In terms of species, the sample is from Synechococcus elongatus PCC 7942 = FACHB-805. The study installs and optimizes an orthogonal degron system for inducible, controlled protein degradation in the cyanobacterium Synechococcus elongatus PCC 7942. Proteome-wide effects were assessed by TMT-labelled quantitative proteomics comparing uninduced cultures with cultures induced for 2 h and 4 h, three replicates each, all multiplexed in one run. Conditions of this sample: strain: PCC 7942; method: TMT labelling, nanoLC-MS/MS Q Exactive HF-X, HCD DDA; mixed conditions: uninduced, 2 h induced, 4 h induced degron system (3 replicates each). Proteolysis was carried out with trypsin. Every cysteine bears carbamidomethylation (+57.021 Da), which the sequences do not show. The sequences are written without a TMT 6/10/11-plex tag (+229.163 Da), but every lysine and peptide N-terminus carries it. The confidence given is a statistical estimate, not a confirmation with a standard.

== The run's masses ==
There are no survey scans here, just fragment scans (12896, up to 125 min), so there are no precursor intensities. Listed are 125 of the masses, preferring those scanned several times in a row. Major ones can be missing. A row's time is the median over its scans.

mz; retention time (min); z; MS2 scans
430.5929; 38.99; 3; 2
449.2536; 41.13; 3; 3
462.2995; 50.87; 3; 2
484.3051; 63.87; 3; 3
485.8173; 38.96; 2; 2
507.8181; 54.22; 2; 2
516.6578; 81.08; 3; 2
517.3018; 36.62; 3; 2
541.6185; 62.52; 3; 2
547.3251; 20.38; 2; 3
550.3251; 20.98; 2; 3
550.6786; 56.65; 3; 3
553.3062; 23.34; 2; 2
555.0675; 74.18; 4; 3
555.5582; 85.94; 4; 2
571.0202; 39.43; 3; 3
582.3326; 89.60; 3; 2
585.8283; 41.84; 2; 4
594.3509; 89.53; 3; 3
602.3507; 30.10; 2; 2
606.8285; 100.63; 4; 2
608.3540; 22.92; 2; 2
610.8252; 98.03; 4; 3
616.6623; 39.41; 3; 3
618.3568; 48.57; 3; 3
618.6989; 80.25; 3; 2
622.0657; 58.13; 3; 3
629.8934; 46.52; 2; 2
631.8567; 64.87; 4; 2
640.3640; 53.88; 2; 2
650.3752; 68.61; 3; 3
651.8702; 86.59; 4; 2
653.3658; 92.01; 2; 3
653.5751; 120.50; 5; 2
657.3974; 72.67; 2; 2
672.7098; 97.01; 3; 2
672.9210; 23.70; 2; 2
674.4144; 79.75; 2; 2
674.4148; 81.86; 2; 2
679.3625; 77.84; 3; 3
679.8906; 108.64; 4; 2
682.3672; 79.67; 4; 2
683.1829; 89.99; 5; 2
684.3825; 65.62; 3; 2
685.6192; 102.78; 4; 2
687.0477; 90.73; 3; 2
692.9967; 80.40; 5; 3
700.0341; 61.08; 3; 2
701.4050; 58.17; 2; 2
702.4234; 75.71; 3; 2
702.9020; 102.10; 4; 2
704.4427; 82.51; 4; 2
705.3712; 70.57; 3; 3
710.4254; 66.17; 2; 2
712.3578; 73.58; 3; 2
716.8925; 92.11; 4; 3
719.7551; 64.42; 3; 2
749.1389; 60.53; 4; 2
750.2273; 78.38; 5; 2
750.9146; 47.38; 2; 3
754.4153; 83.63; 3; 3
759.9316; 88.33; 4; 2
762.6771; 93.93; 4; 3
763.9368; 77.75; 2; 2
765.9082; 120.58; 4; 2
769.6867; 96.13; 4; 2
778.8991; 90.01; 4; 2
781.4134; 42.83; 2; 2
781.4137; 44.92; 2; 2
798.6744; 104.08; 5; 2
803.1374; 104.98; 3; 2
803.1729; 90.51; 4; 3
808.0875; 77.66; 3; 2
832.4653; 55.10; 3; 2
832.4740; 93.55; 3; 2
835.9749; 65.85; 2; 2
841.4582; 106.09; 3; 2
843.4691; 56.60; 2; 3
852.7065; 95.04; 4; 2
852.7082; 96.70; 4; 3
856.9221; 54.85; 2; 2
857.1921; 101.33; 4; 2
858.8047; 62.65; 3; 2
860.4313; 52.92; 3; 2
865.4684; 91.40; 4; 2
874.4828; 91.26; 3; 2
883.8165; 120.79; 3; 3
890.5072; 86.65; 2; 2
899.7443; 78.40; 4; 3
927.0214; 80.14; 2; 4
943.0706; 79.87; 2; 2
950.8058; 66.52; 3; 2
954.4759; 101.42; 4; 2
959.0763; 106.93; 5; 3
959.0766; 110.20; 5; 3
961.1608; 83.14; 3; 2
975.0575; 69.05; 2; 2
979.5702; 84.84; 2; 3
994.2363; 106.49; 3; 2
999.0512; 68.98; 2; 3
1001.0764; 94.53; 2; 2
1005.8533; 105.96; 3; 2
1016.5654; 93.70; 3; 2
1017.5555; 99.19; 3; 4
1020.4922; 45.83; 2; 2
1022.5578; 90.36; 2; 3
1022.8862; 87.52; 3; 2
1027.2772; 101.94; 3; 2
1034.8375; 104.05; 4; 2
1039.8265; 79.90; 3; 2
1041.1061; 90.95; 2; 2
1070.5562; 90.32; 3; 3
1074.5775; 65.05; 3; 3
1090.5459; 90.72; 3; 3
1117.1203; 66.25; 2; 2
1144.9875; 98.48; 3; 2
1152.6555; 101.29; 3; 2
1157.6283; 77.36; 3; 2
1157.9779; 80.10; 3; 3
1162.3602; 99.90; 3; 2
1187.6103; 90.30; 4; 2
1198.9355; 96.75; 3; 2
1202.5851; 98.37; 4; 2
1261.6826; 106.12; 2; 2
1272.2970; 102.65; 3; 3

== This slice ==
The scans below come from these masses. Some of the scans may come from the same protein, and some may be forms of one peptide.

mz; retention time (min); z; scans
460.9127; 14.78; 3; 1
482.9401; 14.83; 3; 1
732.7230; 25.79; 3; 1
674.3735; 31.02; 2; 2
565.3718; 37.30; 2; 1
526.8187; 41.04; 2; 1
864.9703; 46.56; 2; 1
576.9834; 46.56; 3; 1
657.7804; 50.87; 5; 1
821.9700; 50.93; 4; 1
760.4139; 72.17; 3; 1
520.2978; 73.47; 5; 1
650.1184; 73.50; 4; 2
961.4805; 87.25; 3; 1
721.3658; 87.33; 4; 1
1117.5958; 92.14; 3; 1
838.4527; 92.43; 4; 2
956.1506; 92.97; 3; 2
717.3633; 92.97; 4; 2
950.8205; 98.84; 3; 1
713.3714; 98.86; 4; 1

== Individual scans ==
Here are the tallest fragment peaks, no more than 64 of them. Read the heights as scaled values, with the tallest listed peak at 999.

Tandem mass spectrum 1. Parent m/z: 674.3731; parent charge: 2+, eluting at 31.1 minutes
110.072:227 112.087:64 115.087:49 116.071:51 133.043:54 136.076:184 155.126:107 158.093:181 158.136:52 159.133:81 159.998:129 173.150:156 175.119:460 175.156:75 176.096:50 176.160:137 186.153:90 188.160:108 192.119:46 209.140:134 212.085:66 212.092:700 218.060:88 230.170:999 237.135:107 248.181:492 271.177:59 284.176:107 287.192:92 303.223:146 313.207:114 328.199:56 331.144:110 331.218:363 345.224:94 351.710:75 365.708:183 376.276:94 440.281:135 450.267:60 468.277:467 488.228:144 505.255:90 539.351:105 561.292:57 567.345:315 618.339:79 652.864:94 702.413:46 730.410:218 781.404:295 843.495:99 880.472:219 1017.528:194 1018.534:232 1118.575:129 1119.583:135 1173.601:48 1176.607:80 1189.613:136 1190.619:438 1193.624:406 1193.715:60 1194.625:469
Candidate: THVYICGLR
ID confidence: almost certain, 99%
Source protein: Ferredoxin--NADP reductase (Synpcc7942_0978, Q31PL1)
Ion assignments:
175.12 y1 +R
345.22 y3 +GL
505.26 y4 +C
618.34 y5 +I
781.40 y6 +Y
880.47 y7 +V
1017.53 y8 +H
331.22 b1 +T
468.28 b2 +H
567.35 b3 +V
730.41 b4 +Y
365.71 b4 2+
843.50 b5 +I
158.09 y1-NH3
271.18 y2-NH3
328.20 y3-NH3
488.23 y4-NH3
450.27 b2-H2O
303.22 a1
440.28 a2
539.35 a3
702.41 a4
331.14 internal ICG
110.07 Imm-H
112.09 Imm-R-NH3
133.04 Imm-C(cam)
136.08 Imm-Y
230.17 intact tag
1018.53 y8 M+1

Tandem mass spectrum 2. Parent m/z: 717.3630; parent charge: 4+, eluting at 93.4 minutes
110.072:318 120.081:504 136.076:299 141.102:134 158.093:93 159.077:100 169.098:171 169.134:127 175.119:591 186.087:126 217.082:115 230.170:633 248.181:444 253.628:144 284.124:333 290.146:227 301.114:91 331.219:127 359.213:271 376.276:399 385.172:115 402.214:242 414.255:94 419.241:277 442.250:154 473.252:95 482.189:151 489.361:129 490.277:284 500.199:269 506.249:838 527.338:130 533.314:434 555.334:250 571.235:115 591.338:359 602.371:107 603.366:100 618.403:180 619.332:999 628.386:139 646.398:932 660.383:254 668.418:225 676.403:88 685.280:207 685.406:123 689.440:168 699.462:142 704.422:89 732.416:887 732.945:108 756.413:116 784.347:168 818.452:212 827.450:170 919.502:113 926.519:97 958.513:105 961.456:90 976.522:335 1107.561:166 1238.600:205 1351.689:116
Candidate: EM(+15.99)LLPADTDANVIMMGTGTGIAPFR
ID confidence: almost certain, 99%
Source protein: Ferredoxin--NADP reductase (Synpcc7942_0978, Q31PL1)
Ion assignments:
175.12 y1 +R
419.24 y3 +PF
490.28 y4 +A
603.37 y5 +I
660.38 y6 +G
818.45 y8 +GT
919.50 y9 +T
976.52 y10 +G
1107.56 y11 +M
1238.60 y12 +M
1351.69 y13 +I
359.21 b1 +E
506.25 b2 +M(+15.99)
619.33 b3 +L
732.42 b4 +L
158.09 y1-NH3
402.21 y3-NH3
473.25 y4-NH3
958.51 y10-H2O
442.25 b2-CH4SO
555.33 b3-CH4SO
668.42 b4-CH4SO
331.22 a1
591.34 a3
704.42 a4
141.10 internal PA-CO
159.08 internal GT
169.10 internal PA
186.09 internal AN
217.08 internal DT
284.12 internal PAD
301.11 internal DAN
385.17 internal PADT
500.20 internal PADTD
571.24 internal PADTDA
120.08 Imm-F
230.17 intact tag

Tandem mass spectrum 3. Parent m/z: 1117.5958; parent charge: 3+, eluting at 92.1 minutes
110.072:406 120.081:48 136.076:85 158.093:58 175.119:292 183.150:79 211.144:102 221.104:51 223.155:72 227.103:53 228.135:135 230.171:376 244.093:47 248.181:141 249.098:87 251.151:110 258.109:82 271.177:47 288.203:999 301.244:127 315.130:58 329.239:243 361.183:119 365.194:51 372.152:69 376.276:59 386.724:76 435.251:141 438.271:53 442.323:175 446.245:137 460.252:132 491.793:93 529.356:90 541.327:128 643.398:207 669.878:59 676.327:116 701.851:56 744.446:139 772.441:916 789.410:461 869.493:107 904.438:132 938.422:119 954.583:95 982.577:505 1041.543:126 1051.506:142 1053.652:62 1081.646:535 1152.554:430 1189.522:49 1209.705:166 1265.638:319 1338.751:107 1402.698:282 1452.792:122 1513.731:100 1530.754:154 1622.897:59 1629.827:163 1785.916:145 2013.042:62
Candidate: VLSNEPLVQEGGIGVVQHLTFDISEGDLR
ID confidence: almost certain, 99%
Source protein: Ferredoxin--NADP reductase (Synpcc7942_0978, Q31PL1)
Ion assignments:
175.12 y1 +R
288.20 y2 +L
460.25 y4 +GD
676.33 y6 +SE
789.41 y7 +I
904.44 y8 +D
1051.51 y9 +F
1152.55 y10 +T
1265.64 y11 +L
1402.70 y12 +H
701.85 y12 2+
1530.75 y13 +Q
1629.83 y14 +V
1785.92 y16 +GV
2013.04 y19 +GGI
329.24 b1 +V
442.32 b2 +L
529.36 b3 +S
643.40 b4 +N
772.44 b5 +E
869.49 b6 +P
982.58 b7 +L
1081.65 b8 +V
1209.71 b9 +Q
1338.75 b10 +E
1452.79 b12 +GG
1622.90 b14 +IG
158.09 y1-NH3
271.18 y2-NH3
1513.73 y13-NH3
301.24 a1
744.45 a5
954.58 a7
1053.65 a8
183.15 internal PL-CO
211.14 internal PL
223.16 internal HL-CO
227.10 internal EP
228.14 internal VQ
244.09 internal NE
251.15 internal HL
258.11 internal QE
315.13 internal QEG
365.19 internal VQH
372.15 internal QEGG
438.27 internal PLVQ
110.07 Imm-H
120.08 Imm-F
230.17 intact tag

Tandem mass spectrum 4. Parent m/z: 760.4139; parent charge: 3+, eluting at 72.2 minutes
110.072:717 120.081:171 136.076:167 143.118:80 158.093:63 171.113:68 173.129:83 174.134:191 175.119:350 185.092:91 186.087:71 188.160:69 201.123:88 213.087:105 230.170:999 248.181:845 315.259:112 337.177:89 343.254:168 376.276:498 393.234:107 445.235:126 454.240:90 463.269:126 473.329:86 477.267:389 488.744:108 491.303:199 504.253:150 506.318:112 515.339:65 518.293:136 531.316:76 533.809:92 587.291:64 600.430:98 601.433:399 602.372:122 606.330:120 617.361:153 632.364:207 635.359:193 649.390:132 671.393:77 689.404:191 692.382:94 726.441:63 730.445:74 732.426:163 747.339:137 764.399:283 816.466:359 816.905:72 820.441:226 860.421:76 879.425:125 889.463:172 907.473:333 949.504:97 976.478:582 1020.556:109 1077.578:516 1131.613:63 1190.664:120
Candidate: YIEGQSIGIIPDGTDDK
ID confidence: almost certain, 99%
Source protein: Ferredoxin--NADP reductase (Synpcc7942_0978, Q31PL1)
Ion assignments:
376.28 y1 +K
491.30 y2 +D
606.33 y3 +D
764.40 y5 +GT
879.43 y6 +D
976.48 y7 +P
488.74 y7 2+
393.23 b1 +Y
506.32 b2 +I
635.36 b3 +E
692.38 b4 +G
820.44 b5 +Q
907.47 b6 +S
1020.56 b7 +I
1077.58 b8 +G
1190.66 b9 +I
889.46 b6-H2O
136.08 Imm-Y
230.17 intact tag

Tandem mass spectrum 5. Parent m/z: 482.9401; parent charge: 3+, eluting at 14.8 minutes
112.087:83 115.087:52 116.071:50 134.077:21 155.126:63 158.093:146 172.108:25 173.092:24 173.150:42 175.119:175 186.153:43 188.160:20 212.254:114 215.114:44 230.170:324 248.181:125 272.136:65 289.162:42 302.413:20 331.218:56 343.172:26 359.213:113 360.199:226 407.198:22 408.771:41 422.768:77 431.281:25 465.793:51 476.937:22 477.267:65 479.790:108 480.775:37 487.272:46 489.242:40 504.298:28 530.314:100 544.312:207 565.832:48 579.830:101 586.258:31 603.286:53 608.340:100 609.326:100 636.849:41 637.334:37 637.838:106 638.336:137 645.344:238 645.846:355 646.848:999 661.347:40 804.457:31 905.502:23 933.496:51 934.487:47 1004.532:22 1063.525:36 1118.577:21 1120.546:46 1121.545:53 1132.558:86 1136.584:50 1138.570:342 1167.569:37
Candidate: EQKNEAGGR
ID confidence: almost certain, 99%
Source protein: Ferredoxin--NADP reductase (Synpcc7942_0978, Q31PL1)
Ion assignments:
175.12 y1 +R
289.16 y3 +GG
360.20 y4 +A
489.24 y5 +E
603.29 y6 +N
480.78 y7 2+ +K
359.21 b1 +E
487.27 b2 +Q
422.77 b3 2+ +K
479.79 b4 2+ +N
544.31 b5 2+ +E
579.83 b6 2+ +A
608.34 b7 2+ +G
636.85 b8 2+ +G
158.09 y1-NH3
215.11 y2-NH3
272.14 y3-NH3
343.17 y4-NH3
586.26 y6-NH3
331.22 a1
476.94 precursor-H2O 3+
477.27 precursor-NH3 3+
112.09 Imm-R-NH3
230.17 intact tag

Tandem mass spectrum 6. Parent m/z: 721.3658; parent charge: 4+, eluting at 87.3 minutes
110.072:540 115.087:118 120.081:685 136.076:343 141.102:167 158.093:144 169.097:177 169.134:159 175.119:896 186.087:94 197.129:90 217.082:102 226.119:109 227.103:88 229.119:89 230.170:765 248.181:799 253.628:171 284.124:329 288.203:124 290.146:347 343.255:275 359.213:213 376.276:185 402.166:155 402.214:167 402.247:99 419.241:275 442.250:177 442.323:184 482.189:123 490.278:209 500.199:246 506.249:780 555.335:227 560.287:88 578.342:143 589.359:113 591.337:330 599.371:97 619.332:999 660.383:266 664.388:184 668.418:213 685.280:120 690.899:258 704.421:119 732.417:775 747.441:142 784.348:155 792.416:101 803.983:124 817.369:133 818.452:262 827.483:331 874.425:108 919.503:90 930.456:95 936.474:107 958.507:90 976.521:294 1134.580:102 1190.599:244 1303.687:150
Relative to scan 2, this peptide measures about 16.01 Da heavier. Shared peaks include scan 2's b4, y1, y3, y4, y6, y8, y9 and y10.
Candidate: EM(+15.99)LLPADTDANVIMM(+15.99)GTGTGIAPFR
ID confidence: about even, 50%
Competing matches: EM(+15.99)LLPADTDANVIM(+15.99)MGTGTGIAPFR, about even, 40%
The doubt is over which residue is modified.
Source protein: Ferredoxin--NADP reductase (Synpcc7942_0978, Q31PL1)
Ion assignments under the best match:
175.12 y1 +R
419.24 y3 +PF
490.28 y4 +A
660.38 y6 +GI
818.45 y8 +GT
919.50 y9 +T
976.52 y10 +G
359.21 b1 +E
506.25 b2 +M(+15.99)
619.33 b3 +L
732.42 b4 +L
158.09 y1-NH3
402.21 y3-NH3
958.51 y10-H2O
1190.60 y12-CH4SO
1303.69 y13-CH4SO
442.25 b2-CH4SO
555.34 b3-CH4SO
668.42 b4-CH4SO
591.34 a3
704.42 a4
141.10 internal PA-CO
169.10 internal PA
186.09 internal AN
217.08 internal DT
284.12 internal PAD
500.20 internal PADTD
120.08 Imm-F
230.17 intact tag

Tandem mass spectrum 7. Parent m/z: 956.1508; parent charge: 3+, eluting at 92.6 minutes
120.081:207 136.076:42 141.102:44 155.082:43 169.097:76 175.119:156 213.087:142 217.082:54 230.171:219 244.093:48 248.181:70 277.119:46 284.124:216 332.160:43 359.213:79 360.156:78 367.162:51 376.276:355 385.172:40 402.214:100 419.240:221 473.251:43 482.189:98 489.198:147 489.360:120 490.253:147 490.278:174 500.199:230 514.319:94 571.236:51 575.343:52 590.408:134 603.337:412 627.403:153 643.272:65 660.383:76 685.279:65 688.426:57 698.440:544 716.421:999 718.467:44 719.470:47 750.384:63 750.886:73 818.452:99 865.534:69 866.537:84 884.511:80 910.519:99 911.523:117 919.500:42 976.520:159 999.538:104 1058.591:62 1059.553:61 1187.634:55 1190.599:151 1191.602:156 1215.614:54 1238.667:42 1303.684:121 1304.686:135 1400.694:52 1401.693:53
Same neutral mass as scan 2, in a different charge state. A modification may sit on another residue here, which would move the fragments between the two sites. Recurring here: scan 2's b1, y1, y3, y4, y6, y8, y9 and y10.
Candidate: EMLLPADTDANVIM(+15.99)MGTGTGIAPFR
ID confidence: about even, 55%
Competing matches: EMLLPADTDANVIMM(+15.99)GTGTGIAPFR, about even, 45%
The doubt is over which residue is modified.
Source protein: Ferredoxin--NADP reductase (Synpcc7942_0978, Q31PL1)
Ion assignments under the best match:
175.12 y1 +R
419.24 y3 +PF
490.28 y4 +A
660.38 y6 +GI
818.45 y8 +GT
919.50 y9 +T
976.52 y10 +G
359.21 b1 +E
490.25 b2 +M
603.34 b3 +L
716.42 b4 +L
884.51 b6 +PA
999.54 b7 +D
1215.61 b9 +TD
1400.69 b11 +AN
402.21 y3-NH3
473.25 y4-NH3
1190.60 y12-CH4SO
1303.68 y13-CH4SO
575.34 a3
688.43 a4
141.10 internal PA-CO
169.10 internal PA
217.08 internal DT
284.12 internal PAD
385.17 internal PADT
500.20 internal PADTD
571.24 internal PADTDA
120.08 Imm-F
230.17 intact tag
1191.60 y12-CH4SO M+1
1304.69 y13-CH4SO M+1
1401.69 b11 M+1
Apparently also in the isolation window: VGQLAPDFEATAVVDQEFQTIK [z=3] - y1 376.28, y2 489.36, b3 514.32, y3 590.41, b4 627.40, b5 698.44, y4 718.47, y5 865.53, b7 910.52

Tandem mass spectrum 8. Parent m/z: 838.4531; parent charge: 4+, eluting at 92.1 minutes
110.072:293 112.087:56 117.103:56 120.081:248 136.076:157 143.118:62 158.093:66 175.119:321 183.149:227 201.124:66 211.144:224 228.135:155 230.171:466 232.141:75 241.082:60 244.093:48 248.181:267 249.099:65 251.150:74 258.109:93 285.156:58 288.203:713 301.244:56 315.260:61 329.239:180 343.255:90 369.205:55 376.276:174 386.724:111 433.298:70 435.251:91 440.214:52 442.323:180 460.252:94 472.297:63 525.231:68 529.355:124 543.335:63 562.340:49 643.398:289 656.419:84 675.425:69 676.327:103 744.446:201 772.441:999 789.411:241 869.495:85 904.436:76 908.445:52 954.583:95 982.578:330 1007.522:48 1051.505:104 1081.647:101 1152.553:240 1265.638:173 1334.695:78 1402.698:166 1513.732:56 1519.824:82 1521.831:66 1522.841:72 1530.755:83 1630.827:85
The same neutral mass as scan 3, at another charge and at about the same time. The peaks in common include that scan's y6, y7, y8, y9, y10, y11, y12 and y13.
Candidate: VLSNEPLVQEGGIGVVQHLTFDISEGDLR
ID confidence: almost certain, 99%
Source protein: Ferredoxin--NADP reductase (Synpcc7942_0978, Q31PL1)
Ion assignments:
175.12 y1 +R
288.20 y2 +L
460.25 y4 +GD
676.33 y6 +SE
789.41 y7 +I
904.44 y8 +D
1051.51 y9 +F
1152.55 y10 +T
1265.64 y11 +L
1402.70 y12 +H
1530.76 y13 +Q
329.24 b1 +V
442.32 b2 +L
529.36 b3 +S
643.40 b4 +N
772.44 b5 +E
869.50 b6 +P
982.58 b7 +L
1081.65 b8 +V
158.09 y1-NH3
1513.73 y13-NH3
301.24 a1
744.45 a5
954.58 a7
183.15 internal PL-CO
201.12 internal LS
211.14 internal PL
228.14 internal VQ
244.09 internal NE
251.15 internal HL
258.11 internal QE
285.16 internal GGIG
110.07 Imm-H
112.09 Imm-R-NH3
120.08 Imm-F
230.17 intact tag

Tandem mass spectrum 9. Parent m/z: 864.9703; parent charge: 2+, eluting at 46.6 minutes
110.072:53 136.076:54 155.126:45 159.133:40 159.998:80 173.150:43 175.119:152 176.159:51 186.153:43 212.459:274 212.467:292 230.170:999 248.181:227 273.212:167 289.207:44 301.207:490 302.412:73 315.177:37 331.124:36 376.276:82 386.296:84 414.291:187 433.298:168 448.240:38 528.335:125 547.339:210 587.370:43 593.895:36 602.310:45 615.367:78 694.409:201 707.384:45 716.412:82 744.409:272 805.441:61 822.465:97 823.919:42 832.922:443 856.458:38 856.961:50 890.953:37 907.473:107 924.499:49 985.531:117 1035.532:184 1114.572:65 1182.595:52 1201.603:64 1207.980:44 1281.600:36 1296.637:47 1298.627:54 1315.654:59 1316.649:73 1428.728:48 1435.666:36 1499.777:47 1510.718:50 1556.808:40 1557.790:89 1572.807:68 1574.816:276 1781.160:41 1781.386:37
Candidate: AINSEYQFNGK
ID confidence: almost certain, 99%
Source protein: Ferredoxin--NADP reductase (Synpcc7942_0978, Q31PL1)
Ion assignments:
376.28 y1 +K
433.30 y2 +G
547.34 y3 +N
694.41 y4 +F
822.47 y5 +Q
985.53 y6 +Y
1114.57 y7 +E
1201.60 y8 +S
1315.65 y9 +N
1428.73 y10 +I
301.21 b1 +A
414.29 b2 +I
528.34 b3 +N
615.37 b4 +S
744.41 b5 +E
907.47 b6 +Y
1035.53 b7 +Q
1182.60 b8 +F
1296.64 b9 +N
805.44 y5-NH3
1298.63 y9-NH3
273.21 a1
386.30 a2
587.37 a4
716.41 a5
856.46 precursor-NH3 2+
331.12 internal NSE
136.08 Imm-Y
230.17 intact tag
856.96 precursor-NH3 2+ M+1
1316.65 y9 M+1

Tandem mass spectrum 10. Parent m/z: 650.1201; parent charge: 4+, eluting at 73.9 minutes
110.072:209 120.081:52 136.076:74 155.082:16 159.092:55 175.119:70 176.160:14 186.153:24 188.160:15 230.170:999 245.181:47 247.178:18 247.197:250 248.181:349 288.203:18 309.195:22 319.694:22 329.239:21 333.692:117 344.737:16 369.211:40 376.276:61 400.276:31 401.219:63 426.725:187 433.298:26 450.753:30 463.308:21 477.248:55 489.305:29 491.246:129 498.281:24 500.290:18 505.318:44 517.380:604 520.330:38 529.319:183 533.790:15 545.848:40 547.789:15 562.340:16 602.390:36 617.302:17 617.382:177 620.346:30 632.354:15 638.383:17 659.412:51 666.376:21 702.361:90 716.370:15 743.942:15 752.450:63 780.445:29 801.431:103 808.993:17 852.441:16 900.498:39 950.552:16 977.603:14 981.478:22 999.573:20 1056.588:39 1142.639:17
Candidate: VAEHADEIWNLLKDEK
ID confidence: almost certain, 99%
Source protein: Ferredoxin--NADP reductase (Synpcc7942_0978, Q31PL1)
Ion assignments:
376.28 y1 +K
505.32 y2 +E
620.35 y3 +D
977.60 y4 +K
489.31 y4 2+
545.85 y5 2+ +L
602.39 y6 2+ +L
659.41 y7 2+ +N
752.45 y8 2+ +W
808.99 y9 2+ +I
329.24 b1 +V
400.28 b2 +A
529.32 b3 +E
666.38 b4 +H
333.69 b4 2+
369.21 b5 2+ +A
852.44 b6 +D
426.73 b6 2+
981.48 b7 +E
491.25 b7 2+
547.79 b8 2+ +I
743.94 y8-NH3 2+
638.38 a4
110.07 Imm-H
159.09 Imm-W
230.17 intact tag

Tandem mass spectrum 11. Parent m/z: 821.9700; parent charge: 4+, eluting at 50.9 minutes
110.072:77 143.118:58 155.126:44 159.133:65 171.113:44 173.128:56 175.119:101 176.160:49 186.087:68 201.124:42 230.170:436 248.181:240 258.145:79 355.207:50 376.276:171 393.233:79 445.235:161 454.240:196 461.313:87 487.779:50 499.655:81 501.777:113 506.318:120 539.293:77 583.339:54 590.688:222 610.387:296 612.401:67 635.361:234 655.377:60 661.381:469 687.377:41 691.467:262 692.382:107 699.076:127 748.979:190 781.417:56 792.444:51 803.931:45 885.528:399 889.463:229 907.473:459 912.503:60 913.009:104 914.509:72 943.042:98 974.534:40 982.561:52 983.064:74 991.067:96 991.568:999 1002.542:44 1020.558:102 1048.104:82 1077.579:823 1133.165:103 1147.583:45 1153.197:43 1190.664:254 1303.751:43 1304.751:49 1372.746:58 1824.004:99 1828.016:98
Compared with scan 4, the neutral mass is about 1005.63 Da heavier. Shared peaks include scan 4's b2, b3, b4, b6, b7, b8, b9 and y1. Shifted by that mass, divided by the ion's charge: that scan's y7 2+ to 991.57 (y12 2+ here).
Candidate: YIEGQSIGIIPDGTDDKGKPHK
ID confidence: almost certain, 99%
Source protein: Ferredoxin--NADP reductase (Synpcc7942_0978, Q31PL1)
Ion assignments:
376.28 y1 +K
610.39 y3 +PH
691.47 y6 2+ +KGK
461.31 y6 3+
748.98 y7 2+ +D
499.66 y7 3+
885.53 y10 2+ +GTD
590.69 y10 3+
943.04 y11 2+ +D
991.57 y12 2+ +P
661.38 y12 3+
1048.10 y13 2+ +I
699.08 y13 3+
1133.17 y15 2+ +GI
393.23 b1 +Y
506.32 b2 +I
635.36 b3 +E
692.38 b4 +G
907.47 b6 +QS
1020.56 b7 +I
1077.58 b8 +G
1190.66 b9 +I
1303.75 b10 +I
982.56 y12-H2O 2+
983.06 y12-NH3 2+
889.46 b6-H2O
1002.54 b7-H2O
143.12 internal IG-CO
171.11 internal IG
173.13 internal SI-CO
186.09 internal GQ
201.12 internal SI
258.15 internal SIG
110.07 Imm-H
230.17 intact tag
1304.75 b10 M+1

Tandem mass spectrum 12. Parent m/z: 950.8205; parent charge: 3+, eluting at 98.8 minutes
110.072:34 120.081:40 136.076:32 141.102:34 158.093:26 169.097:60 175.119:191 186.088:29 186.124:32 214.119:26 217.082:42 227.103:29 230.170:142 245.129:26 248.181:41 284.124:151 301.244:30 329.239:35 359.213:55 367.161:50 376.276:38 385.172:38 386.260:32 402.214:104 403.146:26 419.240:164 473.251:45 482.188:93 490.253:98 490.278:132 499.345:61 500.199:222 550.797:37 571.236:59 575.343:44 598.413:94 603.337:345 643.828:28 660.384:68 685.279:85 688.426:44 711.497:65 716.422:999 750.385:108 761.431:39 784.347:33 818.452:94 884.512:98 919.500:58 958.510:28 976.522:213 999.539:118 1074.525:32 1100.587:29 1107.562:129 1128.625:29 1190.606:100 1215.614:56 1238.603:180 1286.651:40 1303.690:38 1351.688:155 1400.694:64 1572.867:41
Relative to scan 2, this peptide measures about 15.98 Da lighter. The peaks in common include scan 2's y4, y6, y8, y9, y10, y11, y12 and y13. Shifted by that mass: that scan's b2 to 490.25, b3 to 603.34, b4 to 716.42.
Candidate: EMLLPADTDANVIMMGTGTGIAPFR
ID confidence: almost certain, 99%
Source protein: Ferredoxin--NADP reductase (Synpcc7942_0978, Q31PL1)
Ion assignments:
175.12 y1 +R
419.24 y3 +PF
490.28 y4 +A
660.38 y6 +GI
761.43 y7 +T
818.45 y8 +G
919.50 y9 +T
976.52 y10 +G
1107.56 y11 +M
1238.60 y12 +M
1351.69 y13 +I
359.21 b1 +E
490.25 b2 +M
603.34 b3 +L
716.42 b4 +L
884.51 b6 +PA
999.54 b7 +D
1100.59 b8 +T
1215.61 b9 +D
1286.65 b10 +A
1400.69 b11 +N
158.09 y1-NH3
402.21 y3-NH3
473.25 y4-NH3
958.51 y10-H2O
575.34 a3
688.43 a4
141.10 internal PA-CO
169.10 internal PA
186.09 internal AN
186.12 internal NV-CO
214.12 internal NV
217.08 internal DT
245.13 internal PF
284.12 internal PAD
385.17 internal PADT
403.15 internal ADTD
500.20 internal PADTD
571.24 internal PADTDA
120.08 Imm-F
230.17 intact tag
Apparently also in the isolation window: VGLVIPVEISVFEDR [z=2] - b2 386.26, b3 499.35, b4 598.41, b5 711.50, y10 1190.61, y11 1303.69, y14 1572.87

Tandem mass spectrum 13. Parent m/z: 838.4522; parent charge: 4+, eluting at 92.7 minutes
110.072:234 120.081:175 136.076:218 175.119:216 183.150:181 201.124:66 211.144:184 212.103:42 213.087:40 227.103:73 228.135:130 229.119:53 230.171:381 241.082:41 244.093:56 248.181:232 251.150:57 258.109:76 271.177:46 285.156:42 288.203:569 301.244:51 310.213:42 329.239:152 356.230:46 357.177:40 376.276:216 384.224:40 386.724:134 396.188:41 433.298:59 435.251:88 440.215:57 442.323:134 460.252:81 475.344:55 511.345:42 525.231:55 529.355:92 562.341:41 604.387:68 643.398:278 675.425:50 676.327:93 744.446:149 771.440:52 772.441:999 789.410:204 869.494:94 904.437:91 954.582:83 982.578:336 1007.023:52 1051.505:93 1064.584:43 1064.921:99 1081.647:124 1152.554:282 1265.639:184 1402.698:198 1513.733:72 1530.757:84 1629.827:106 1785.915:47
The same precursor as scan 8. Recurring here: scan 8's y6, y7, y8, y9, y10, y11, y12 and y13.
Candidate: VLSNEPLVQEGGIGVVQHLTFDISEGDLR
ID confidence: almost certain, 99%
Source protein: Ferredoxin--NADP reductase (Synpcc7942_0978, Q31PL1)
Ion assignments:
175.12 y1 +R
288.20 y2 +L
460.25 y4 +GD
676.33 y6 +SE
789.41 y7 +I
904.44 y8 +D
1051.51 y9 +F
1152.55 y10 +T
1265.64 y11 +L
1402.70 y12 +H
1530.76 y13 +Q
1629.83 y14 +V
1785.92 y16 +GV
1007.02 y19 2+ +GGI
329.24 b1 +V
442.32 b2 +L
529.36 b3 +S
643.40 b4 +N
772.44 b5 +E
869.49 b6 +P
982.58 b7 +L
1081.65 b8 +V
271.18 y2-NH3
1513.73 y13-NH3
511.35 b3-H2O
301.24 a1
744.45 a5
954.58 a7
183.15 internal PL-CO
201.12 internal LS
211.14 internal PL
227.10 internal EP
228.14 internal VQ
229.12 internal DI
244.09 internal NE
251.15 internal HL
258.11 internal QE
285.16 internal GGIG
310.21 internal PLV
357.18 internal VQE
384.22 internal GVVQ
110.07 Imm-H
120.08 Imm-F
230.17 intact tag

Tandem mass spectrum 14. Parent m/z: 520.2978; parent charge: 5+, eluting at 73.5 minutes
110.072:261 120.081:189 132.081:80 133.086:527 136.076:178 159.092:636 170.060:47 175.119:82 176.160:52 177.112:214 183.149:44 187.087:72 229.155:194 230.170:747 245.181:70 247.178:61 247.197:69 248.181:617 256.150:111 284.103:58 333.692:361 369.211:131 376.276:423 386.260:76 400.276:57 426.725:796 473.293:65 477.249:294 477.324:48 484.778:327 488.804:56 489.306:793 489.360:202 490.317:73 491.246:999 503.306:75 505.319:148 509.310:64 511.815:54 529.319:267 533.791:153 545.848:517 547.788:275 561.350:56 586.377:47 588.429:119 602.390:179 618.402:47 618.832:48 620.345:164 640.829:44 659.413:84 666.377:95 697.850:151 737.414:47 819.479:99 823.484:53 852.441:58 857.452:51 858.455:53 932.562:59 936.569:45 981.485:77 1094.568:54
The same neutral mass as scan 10, at another charge and at about the same time. The peaks in common include scan 10's b8 2+, y1, y2, y3, y4 2+, y5 2+, y6 2+ and y7 2+.
Candidate: VAEHADEIWNLLKDEK
ID confidence: almost certain, 99%
Source protein: Ferredoxin--NADP reductase (Synpcc7942_0978, Q31PL1)
Ion assignments:
376.28 y1 +K
505.32 y2 +E
620.35 y3 +D
489.31 y4 2+ +K
545.85 y5 2+ +L
602.39 y6 2+ +L
659.41 y7 2+ +N
400.28 b2 +VA
529.32 b3 +E
666.38 b4 +H
333.69 b4 2+
737.41 b5 +A
369.21 b5 2+
852.44 b6 +D
426.73 b6 2+
981.49 b7 +E
491.25 b7 2+
1094.57 b8 +I
547.79 b8 2+
640.83 b9 2+ +W
697.85 b10 2+ +N
473.29 internal KD
586.38 internal LKD
110.07 Imm-H
159.09 Imm-W
230.17 intact tag

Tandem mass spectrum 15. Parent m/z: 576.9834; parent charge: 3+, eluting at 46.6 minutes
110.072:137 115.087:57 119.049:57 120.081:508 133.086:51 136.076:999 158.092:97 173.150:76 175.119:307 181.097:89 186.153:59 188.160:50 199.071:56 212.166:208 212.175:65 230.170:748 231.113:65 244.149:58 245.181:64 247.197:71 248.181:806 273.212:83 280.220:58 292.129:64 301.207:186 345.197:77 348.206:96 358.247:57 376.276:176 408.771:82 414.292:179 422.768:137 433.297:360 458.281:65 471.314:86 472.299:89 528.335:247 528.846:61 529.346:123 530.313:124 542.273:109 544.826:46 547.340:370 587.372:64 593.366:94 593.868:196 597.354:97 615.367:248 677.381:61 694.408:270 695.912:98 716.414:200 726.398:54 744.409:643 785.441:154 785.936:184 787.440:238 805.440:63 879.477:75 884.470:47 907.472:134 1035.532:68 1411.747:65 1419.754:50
Same neutral mass as scan 9, in a different charge state and at about the same time. Shared peaks include scan 9's b4, b5, b6, b7, y1, y2, y3 and y4.
Candidate: AINSEYQFNGK
ID confidence: almost certain, 99%
Source protein: Ferredoxin--NADP reductase (Synpcc7942_0978, Q31PL1)
Ion assignments:
376.28 y1 +K
433.30 y2 +G
547.34 y3 +N
694.41 y4 +F
301.21 b1 +A
414.29 b2 +I
528.34 b3 +N
615.37 b4 +S
744.41 b5 +E
907.47 b6 +Y
1035.53 b7 +Q
530.31 y3-NH3
677.38 y4-NH3
805.44 y5-NH3
597.35 b4-H2O
726.40 b5-H2O
273.21 a1
587.37 a4
716.41 a5
879.48 a6
292.13 internal YQ
120.08 Imm-F
136.08 Imm-Y
230.17 intact tag

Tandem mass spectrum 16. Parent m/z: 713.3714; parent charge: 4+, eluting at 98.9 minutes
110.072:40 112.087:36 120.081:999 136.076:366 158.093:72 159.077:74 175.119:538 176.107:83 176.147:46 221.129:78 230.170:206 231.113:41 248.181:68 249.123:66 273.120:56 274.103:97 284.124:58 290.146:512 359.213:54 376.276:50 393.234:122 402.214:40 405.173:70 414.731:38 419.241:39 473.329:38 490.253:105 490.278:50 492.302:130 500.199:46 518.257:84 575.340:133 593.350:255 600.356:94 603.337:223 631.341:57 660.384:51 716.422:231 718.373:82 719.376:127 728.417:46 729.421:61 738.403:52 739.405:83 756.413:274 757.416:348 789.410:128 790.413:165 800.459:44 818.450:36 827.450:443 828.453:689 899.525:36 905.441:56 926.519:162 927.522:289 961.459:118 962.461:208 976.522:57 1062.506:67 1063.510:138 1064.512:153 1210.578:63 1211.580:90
The same neutral mass as scan 12, at another charge and at about the same time. Recurring here: scan 12's b3, b4, y1, y3, y4, y6, y8 and y10.
Candidate: EMLLPADTDANVIMMGTGTGIAPFR
ID confidence: highly likely, 90%
Source protein: Ferredoxin--NADP reductase (Synpcc7942_0978, Q31PL1)
Ion assignments:
175.12 y1 +R
419.24 y3 +PF
490.28 y4 +A
660.38 y6 +GI
818.45 y8 +GT
976.52 y10 +GT
359.21 b1 +E
490.25 b2 +M
603.34 b3 +L
716.42 b4 +L
158.09 y1-NH3
402.21 y3-NH3
575.34 a3
284.12 internal PAD
500.20 internal PADTD
112.09 Imm-R-NH3
120.08 Imm-F
230.17 intact tag
Apparently also in the isolation window: YVTYAVFTGDASILDDR [z=3] - y2 290.15, y3 405.17, b2 492.30, y4 518.26, b3 593.35, y5 631.34, y6 718.37, b4 756.41, y7 789.41, b5 827.45, b6 926.52, y9 961.46, y10 1062.51

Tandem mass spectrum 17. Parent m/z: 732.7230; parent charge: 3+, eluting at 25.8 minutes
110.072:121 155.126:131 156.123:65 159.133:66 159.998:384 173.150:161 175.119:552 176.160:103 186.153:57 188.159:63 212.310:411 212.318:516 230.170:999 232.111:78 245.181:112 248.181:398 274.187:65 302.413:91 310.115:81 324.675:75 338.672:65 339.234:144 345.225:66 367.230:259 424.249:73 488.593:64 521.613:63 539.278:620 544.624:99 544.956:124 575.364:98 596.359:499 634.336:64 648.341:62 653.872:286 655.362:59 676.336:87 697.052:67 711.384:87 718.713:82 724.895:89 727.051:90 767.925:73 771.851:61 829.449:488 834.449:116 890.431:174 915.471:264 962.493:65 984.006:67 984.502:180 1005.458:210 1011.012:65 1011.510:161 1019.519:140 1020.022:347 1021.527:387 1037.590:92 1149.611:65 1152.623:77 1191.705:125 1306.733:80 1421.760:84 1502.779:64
Candidate: HGDHVDDKTVSLCVR
ID confidence: almost certain, 99%
Source protein: Ferredoxin--NADP reductase (Synpcc7942_0978, Q31PL1)
Ion assignments:
175.12 y1 +R
274.19 y2 +V
634.34 y5 +SLC
834.45 y7 +TV
1191.71 y8 +K
596.36 y8 2+
1306.73 y9 +D
653.87 y9 2+
1421.76 y10 +D
711.38 y10 2+
829.45 y12 2+ +HV
915.47 y14 2+ +GD
367.23 b1 +H
424.25 b2 +G
539.28 b3 +D
676.34 b4 +H
338.67 b4 2+
890.43 b6 +VD
1005.46 b7 +D
339.23 a1
648.34 a4
727.05 precursor-NH3 3+
310.12 internal GDH
110.07 Imm-H
230.17 intact tag

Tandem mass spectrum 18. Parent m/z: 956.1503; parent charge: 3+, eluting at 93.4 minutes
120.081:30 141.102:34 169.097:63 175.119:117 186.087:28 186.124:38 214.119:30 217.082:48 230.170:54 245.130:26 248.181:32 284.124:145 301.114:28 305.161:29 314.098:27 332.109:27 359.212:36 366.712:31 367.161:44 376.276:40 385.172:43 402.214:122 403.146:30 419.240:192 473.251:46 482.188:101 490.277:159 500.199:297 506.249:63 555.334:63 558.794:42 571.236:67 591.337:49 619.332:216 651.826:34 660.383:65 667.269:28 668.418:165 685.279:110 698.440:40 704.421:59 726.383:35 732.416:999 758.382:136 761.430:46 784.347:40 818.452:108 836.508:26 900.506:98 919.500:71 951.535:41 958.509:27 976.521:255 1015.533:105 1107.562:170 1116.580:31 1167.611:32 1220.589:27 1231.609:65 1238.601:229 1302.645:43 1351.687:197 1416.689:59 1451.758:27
The same neutral mass as scan 2, at another charge and at about the same time. The peaks in common include scan 2's y4, y6, y8, y9, y10, y11, y12 and y13.
Candidate: EM(+15.99)LLPADTDANVIMMGTGTGIAPFR
ID confidence: almost certain, 99%
Source protein: Ferredoxin--NADP reductase (Synpcc7942_0978, Q31PL1)
Ion assignments:
175.12 y1 +R
419.24 y3 +PF
490.28 y4 +A
660.38 y6 +GI
761.43 y7 +T
818.45 y8 +G
919.50 y9 +T
976.52 y10 +G
1107.56 y11 +M
1238.60 y12 +M
1351.69 y13 +I
359.21 b1 +E
506.25 b2 +M(+15.99)
619.33 b3 +L
732.42 b4 +L
900.51 b6 +PA
1015.53 b7 +D
1116.58 b8 +T
1231.61 b9 +D
1302.65 b10 +A
1416.69 b11 +N
305.16 y2-NH3
402.21 y3-NH3
473.25 y4-NH3
958.51 y10-H2O
1220.59 y12-H2O
555.33 b3-CH4SO
668.42 b4-CH4SO
836.51 b6-CH4SO
951.54 b7-CH4SO
1167.61 b9-CH4SO
1451.76 b12-CH4SO
591.34 a3
704.42 a4
141.10 internal PA-CO
169.10 internal PA
186.09 internal AN
186.12 internal NV-CO
214.12 internal NV
217.08 internal DT
245.13 internal IM
284.12 internal PAD
301.11 internal DAN
314.10 internal DTD-H2O
332.11 internal DTD
385.17 internal PADT
403.15 internal ADTD
500.20 internal PADTD
571.24 internal PADTDA
120.08 Imm-F
230.17 intact tag

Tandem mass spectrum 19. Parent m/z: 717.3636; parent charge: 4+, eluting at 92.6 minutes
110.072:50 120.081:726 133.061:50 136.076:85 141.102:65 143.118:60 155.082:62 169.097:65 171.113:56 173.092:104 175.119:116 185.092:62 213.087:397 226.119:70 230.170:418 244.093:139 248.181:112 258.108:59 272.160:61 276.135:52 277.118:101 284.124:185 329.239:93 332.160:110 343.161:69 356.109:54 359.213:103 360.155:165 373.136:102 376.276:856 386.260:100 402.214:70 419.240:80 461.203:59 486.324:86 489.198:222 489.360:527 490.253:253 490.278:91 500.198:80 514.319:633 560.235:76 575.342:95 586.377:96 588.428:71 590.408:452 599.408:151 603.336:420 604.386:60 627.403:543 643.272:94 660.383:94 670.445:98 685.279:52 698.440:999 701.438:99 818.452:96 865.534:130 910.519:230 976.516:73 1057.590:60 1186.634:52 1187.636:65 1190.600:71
The same precursor as scan 2. A modification may sit on another residue here, which would move the fragments between the two sites. Recurring here: scan 2's b1, y1, y3, y4, y6, y8 and y10.
Candidate: EMLLPADTDANVIMM(+15.99)GTGTGIAPFR
ID confidence: about even, 55%
Competing matches: EMLLPADTDANVIM(+15.99)MGTGTGIAPFR, less likely, 30%
The doubt is over which residue is modified.
Source protein: Ferredoxin--NADP reductase (Synpcc7942_0978, Q31PL1)
Ion assignments under the best match:
175.12 y1 +R
419.24 y3 +PF
490.28 y4 +A
660.38 y6 +GI
818.45 y8 +GT
976.52 y10 +GT
359.21 b1 +E
490.25 b2 +M
603.34 b3 +L
402.21 y3-NH3
1190.60 y12-CH4SO
575.34 a3
272.16 internal TGI
284.12 internal PAD
500.20 internal PADTD
120.08 Imm-F
230.17 intact tag
Apparently also in the isolation window: VGQLAPDFEATAVVDQEFQTIK [z=4] - y1 376.28, b2 386.26, y2 489.36, b3 514.32, y3 590.41, b4 627.40, b5 698.44, y5 865.53, b7 910.52, b8 1057.59, b9 1186.63

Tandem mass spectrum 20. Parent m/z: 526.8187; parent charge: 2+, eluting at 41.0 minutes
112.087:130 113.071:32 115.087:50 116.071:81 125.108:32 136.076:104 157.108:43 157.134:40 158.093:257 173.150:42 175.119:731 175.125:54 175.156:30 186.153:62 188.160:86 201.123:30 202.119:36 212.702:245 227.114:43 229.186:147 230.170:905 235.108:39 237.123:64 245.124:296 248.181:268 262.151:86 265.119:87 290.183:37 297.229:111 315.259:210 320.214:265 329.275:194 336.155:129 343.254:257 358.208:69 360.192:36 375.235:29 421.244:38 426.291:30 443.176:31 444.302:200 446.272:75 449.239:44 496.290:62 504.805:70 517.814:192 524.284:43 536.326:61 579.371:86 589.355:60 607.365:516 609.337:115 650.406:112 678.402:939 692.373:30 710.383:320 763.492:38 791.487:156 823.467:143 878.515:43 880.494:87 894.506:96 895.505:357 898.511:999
Candidate: LTYAISR
ID confidence: almost certain, 99%
Source protein: Ferredoxin--NADP reductase (Synpcc7942_0978, Q31PL1)
Ion assignments:
175.12 y1 +R
262.15 y2 +S
375.24 y3 +I
446.27 y4 +A
609.34 y5 +Y
710.38 y6 +T
343.25 b1 +L
444.30 b2 +T
607.37 b3 +Y
678.40 b4 +A
791.49 b5 +I
878.52 b6 +S
157.11 y1-H2O
158.09 y1-NH3
245.12 y2-NH3
358.21 y3-NH3
692.37 y6-H2O
426.29 b2-H2O
589.36 b3-H2O
315.26 a1
579.37 a3
650.41 a4
763.49 a5
517.81 precursor-H2O 2+
201.12 internal IS
235.11 internal YA
237.12 internal TY-CO
265.12 internal TY
336.16 internal TYA
449.24 internal TYAI
112.09 Imm-R-NH3
136.08 Imm-Y
230.17 intact tag

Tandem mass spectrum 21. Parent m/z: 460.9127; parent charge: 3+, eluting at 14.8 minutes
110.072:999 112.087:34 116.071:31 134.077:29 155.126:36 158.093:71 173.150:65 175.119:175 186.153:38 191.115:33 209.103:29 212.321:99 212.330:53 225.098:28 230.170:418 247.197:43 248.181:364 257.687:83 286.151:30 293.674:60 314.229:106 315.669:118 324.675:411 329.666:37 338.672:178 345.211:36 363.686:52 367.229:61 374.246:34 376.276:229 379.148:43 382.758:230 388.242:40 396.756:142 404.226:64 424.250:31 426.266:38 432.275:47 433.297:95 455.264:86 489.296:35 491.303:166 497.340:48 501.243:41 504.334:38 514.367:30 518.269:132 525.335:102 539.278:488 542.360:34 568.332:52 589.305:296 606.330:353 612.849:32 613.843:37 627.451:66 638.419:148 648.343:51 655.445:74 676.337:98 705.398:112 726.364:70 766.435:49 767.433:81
Relative to scan 17, this peptide measures about 815.43 Da lighter. The peaks in common include scan 17's b1, b2, b3, b4 and b4 2+. Moved by the same mass: that scan's y8 to 376.28 (y1 here), y9 to 491.30 (y2 here), y10 to 606.33 (y3 here).
Candidate: HGDHVDDK
ID confidence: almost certain, 99%
Source protein: Ferredoxin--NADP reductase (Synpcc7942_0978, Q31PL1)
Ion assignments:
376.28 y1 +K
491.30 y2 +D
606.33 y3 +D
705.40 y4 +V
367.23 b1 +H
424.25 b2 +G
539.28 b3 +D
676.34 b4 +H
338.67 b4 2+
589.31 y3-NH3
329.67 b4-H2O 2+
648.34 a4
110.07 Imm-H
230.17 intact tag
Apparently also in the isolation window: RGVLHANTGAR [z=3] - y1 175.12, y4 404.23, y5 518.27, b3 542.36, b4 655.45, y7 726.36

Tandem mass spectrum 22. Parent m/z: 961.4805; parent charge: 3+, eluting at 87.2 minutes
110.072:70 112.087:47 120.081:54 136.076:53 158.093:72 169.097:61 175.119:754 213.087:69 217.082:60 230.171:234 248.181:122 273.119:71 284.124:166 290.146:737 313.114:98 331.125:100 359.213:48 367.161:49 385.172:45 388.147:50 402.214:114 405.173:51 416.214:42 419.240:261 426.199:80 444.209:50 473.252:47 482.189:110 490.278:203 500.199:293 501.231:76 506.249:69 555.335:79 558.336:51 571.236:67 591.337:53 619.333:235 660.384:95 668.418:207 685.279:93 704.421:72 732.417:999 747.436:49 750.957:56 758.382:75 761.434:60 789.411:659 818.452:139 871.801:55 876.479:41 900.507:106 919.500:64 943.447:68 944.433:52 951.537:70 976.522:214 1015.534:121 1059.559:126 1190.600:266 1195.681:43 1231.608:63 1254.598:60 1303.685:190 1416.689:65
Against scan 18, this peptide measures about 15.99 Da heavier. The peaks in common include scan 18's y1, y3, y4, y6, y7, y8, y9 and y10. Moved by the same mass: that scan's y12 to 1254.60.
Candidate: EM(+15.99)LLPADTDANVIM(+15.99)MGTGTGIAPFR
ID confidence: about even, 55%
Competing matches: EM(+15.99)LLPADTDANVIMM(+15.99)GTGTGIAPFR, about even, 45%
The doubt is over which residue is modified.
Source protein: Ferredoxin--NADP reductase (Synpcc7942_0978, Q31PL1)
Ion assignments under the best match:
175.12 y1 +R
419.24 y3 +PF
490.28 y4 +A
660.38 y6 +GI
761.43 y7 +T
818.45 y8 +G
919.50 y9 +T
976.52 y10 +G
1254.60 y12 +M(+15.99)M
359.21 b1 +E
506.25 b2 +M(+15.99)
619.33 b3 +L
732.42 b4 +L
900.51 b6 +PA
1015.53 b7 +D
1231.61 b9 +TD
1416.69 b11 +AN
158.09 y1-NH3
402.21 y3-NH3
473.25 y4-NH3
1190.60 y12-CH4SO
1303.69 y13-CH4SO
555.34 b3-CH4SO
668.42 b4-CH4SO
951.54 b7-CH4SO
591.34 a3
704.42 a4
169.10 internal PA
217.08 internal DT
284.12 internal PAD
385.17 internal PADT
500.20 internal PADTD
571.24 internal PADTDA
112.09 Imm-R-NH3
120.08 Imm-F
230.17 intact tag

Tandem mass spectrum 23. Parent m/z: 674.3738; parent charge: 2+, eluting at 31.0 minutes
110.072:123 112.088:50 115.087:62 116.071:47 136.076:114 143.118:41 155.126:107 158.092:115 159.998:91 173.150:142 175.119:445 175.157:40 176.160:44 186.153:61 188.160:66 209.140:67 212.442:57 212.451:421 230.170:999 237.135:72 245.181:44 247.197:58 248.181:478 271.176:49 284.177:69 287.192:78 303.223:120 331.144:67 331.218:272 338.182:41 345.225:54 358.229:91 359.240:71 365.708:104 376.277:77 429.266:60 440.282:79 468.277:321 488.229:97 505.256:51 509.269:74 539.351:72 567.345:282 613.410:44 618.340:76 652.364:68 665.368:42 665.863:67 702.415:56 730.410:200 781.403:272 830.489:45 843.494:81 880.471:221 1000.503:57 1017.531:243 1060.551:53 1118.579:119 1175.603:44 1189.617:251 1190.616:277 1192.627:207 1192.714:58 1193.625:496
The same precursor as scan 1 and at about the same time. Shared peaks include that scan's b5, y1, y3, y4, y5, y6, y7 and y8.
Candidate: THVYICGLR
ID confidence: almost certain, 99%
Source protein: Ferredoxin--NADP reductase (Synpcc7942_0978, Q31PL1)
Ion assignments:
175.12 y1 +R
345.23 y3 +GL
505.26 y4 +C
618.34 y5 +I
781.40 y6 +Y
880.47 y7 +V
1017.53 y8 +H
509.27 y8 2+
331.22 b1 +T
468.28 b2 +H
567.35 b3 +V
730.41 b4 +Y
365.71 b4 2+
843.49 b5 +I
1060.55 b7 +CG
158.09 y1-NH3
271.18 y2-NH3
488.23 y4-NH3
1000.50 y8-NH3
303.22 a1
440.28 a2
539.35 a3
702.42 a4
665.37 precursor-H2O 2+
665.86 precursor-NH3 2+
209.14 internal HV-CO
237.14 internal HV
331.14 internal ICG
110.07 Imm-H
112.09 Imm-R-NH3
136.08 Imm-Y
230.17 intact tag

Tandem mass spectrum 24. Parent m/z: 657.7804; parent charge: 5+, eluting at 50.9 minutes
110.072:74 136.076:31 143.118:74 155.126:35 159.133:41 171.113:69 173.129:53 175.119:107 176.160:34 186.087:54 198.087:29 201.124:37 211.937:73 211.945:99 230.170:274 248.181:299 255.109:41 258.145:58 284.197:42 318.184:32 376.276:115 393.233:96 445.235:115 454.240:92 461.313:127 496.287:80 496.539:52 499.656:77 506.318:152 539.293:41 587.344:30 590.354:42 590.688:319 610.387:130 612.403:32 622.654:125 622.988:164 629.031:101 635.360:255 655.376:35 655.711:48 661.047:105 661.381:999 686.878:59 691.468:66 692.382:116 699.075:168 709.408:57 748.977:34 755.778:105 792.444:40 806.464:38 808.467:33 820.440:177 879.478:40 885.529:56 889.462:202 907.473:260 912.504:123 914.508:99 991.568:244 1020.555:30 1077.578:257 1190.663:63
The same neutral mass as scan 11, in a different charge state and at about the same time. The peaks in common include that scan's y6 3+, y7 2+, y7 3+, y10 2+, y10 3+, y12 2+, y12 3+ and y13 3+.
Candidate: YIEGQSIGIIPDGTDDKGKPHK
ID confidence: almost certain, 99%
Source protein: Ferredoxin--NADP reductase (Synpcc7942_0978, Q31PL1)
Ion assignments:
376.28 y1 +K
610.39 y3 +PH
691.47 y6 2+ +KGK
461.31 y6 3+
748.98 y7 2+ +D
499.66 y7 3+
885.53 y10 2+ +GTD
590.69 y10 3+
629.03 y11 3+ +D
991.57 y12 2+ +P
661.38 y12 3+
699.08 y13 3+ +I
755.78 y15 3+ +GI
393.23 b1 +Y
506.32 b2 +I
635.36 b3 +E
692.38 b4 +G
820.44 b5 +Q
907.47 b6 +S
1020.56 b7 +I
1077.58 b8 +G
1190.66 b9 +I
889.46 b6-H2O
792.44 a5
879.48 a6
143.12 internal IG-CO
171.11 internal IG
173.13 internal SI-CO
186.09 internal GQ
201.12 internal SI
258.15 internal SIG
284.20 internal IGI
110.07 Imm-H
136.08 Imm-Y
230.17 intact tag

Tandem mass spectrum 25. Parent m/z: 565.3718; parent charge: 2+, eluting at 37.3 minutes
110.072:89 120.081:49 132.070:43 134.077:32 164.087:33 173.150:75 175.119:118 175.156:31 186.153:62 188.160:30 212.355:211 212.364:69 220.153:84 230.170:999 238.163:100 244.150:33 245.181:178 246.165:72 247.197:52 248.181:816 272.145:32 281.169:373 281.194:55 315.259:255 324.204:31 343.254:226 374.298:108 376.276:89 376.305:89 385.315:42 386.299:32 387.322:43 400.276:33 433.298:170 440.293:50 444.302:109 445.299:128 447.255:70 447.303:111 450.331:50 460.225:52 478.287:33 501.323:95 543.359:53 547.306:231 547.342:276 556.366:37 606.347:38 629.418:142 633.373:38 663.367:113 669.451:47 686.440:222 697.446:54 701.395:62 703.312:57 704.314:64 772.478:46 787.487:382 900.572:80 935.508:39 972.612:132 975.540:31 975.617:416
Candidate: ITGPVGK
ID confidence: highly likely, 95%
Source protein: Ferredoxin--NADP reductase (Synpcc7942_0978, Q31PL1)
Ion assignments:
376.28 y1 +K
433.30 y2 +G
629.42 y4 +PV
686.44 y5 +G
787.49 y6 +T
343.25 b1 +I
444.30 b2 +T
501.32 b3 +G
697.45 b5 +PV
315.26 a1
669.45 a5
556.37 precursor-H2O 2+
230.17 intact tag

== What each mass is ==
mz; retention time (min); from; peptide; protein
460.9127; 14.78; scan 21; HGDHVDDK; Ferredoxin--NADP reductase (Q31PL1)
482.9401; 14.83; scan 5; EQKNEAGGR; Ferredoxin--NADP reductase (Q31PL1)
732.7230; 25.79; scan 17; HGDHVDDKTVSLCVR; Ferredoxin--NADP reductase (Q31PL1)
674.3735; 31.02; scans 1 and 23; THVYICGLR; Ferredoxin--NADP reductase (Q31PL1)
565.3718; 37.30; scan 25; ITGPVGK; Ferredoxin--NADP reductase (Q31PL1)
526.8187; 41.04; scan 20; LTYAISR; Ferredoxin--NADP reductase (Q31PL1)
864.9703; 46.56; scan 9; AINSEYQFNGK; Ferredoxin--NADP reductase (Q31PL1)
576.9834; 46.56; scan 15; AINSEYQFNGK; Ferredoxin--NADP reductase (Q31PL1)
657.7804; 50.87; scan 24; YIEGQSIGIIPDGTDDKGKPHK; Ferredoxin--NADP reductase (Q31PL1)
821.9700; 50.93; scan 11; YIEGQSIGIIPDGTDDKGKPHK; Ferredoxin--NADP reductase (Q31PL1)
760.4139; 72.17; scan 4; YIEGQSIGIIPDGTDDK; Ferredoxin--NADP reductase (Q31PL1)
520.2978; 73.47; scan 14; VAEHADEIWNLLKDEK; Ferredoxin--NADP reductase (Q31PL1)
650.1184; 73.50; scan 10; VAEHADEIWNLLKDEK; Ferredoxin--NADP reductase (Q31PL1)
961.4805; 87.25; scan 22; EM(+15.99)LLPADTDANVIM(+15.99)MGTGTGIAPFR (site uncertain); Ferredoxin--NADP reductase (Q31PL1)
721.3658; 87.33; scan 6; EM(+15.99)LLPADTDANVIMM(+15.99)GTGTGIAPFR (site uncertain); Ferredoxin--NADP reductase (Q31PL1)
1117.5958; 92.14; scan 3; VLSNEPLVQEGGIGVVQHLTFDISEGDLR; Ferredoxin--NADP reductase (Q31PL1)
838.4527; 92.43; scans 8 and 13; VLSNEPLVQEGGIGVVQHLTFDISEGDLR; Ferredoxin--NADP reductase (Q31PL1)
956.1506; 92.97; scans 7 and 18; EM(+15.99)LLPADTDANVIMMGTGTGIAPFR; Ferredoxin--NADP reductase (Q31PL1)
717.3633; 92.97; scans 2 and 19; EM(+15.99)LLPADTDANVIMMGTGTGIAPFR; Ferredoxin--NADP reductase (Q31PL1)
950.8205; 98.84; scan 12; EMLLPADTDANVIMMGTGTGIAPFR; Ferredoxin--NADP reductase (Q31PL1)
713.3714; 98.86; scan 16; EMLLPADTDANVIMMGTGTGIAPFR; Ferredoxin--NADP reductase (Q31PL1)

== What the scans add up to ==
- Scans 1, 2, 3, 4, 5, 6, 7, 8, 9, 10, 11, 12, 13, 14, 15, 16, 17, 18, 19, 20, 21, 22, 23, 24 and 25: 12 peptides of Ferredoxin--NADP reductase (Synpcc7942_0978, Q31PL1). These scans cover residues 126-176, 187-201, 232-263, 276-286, 318-333 and 340-364 of its 403 residues.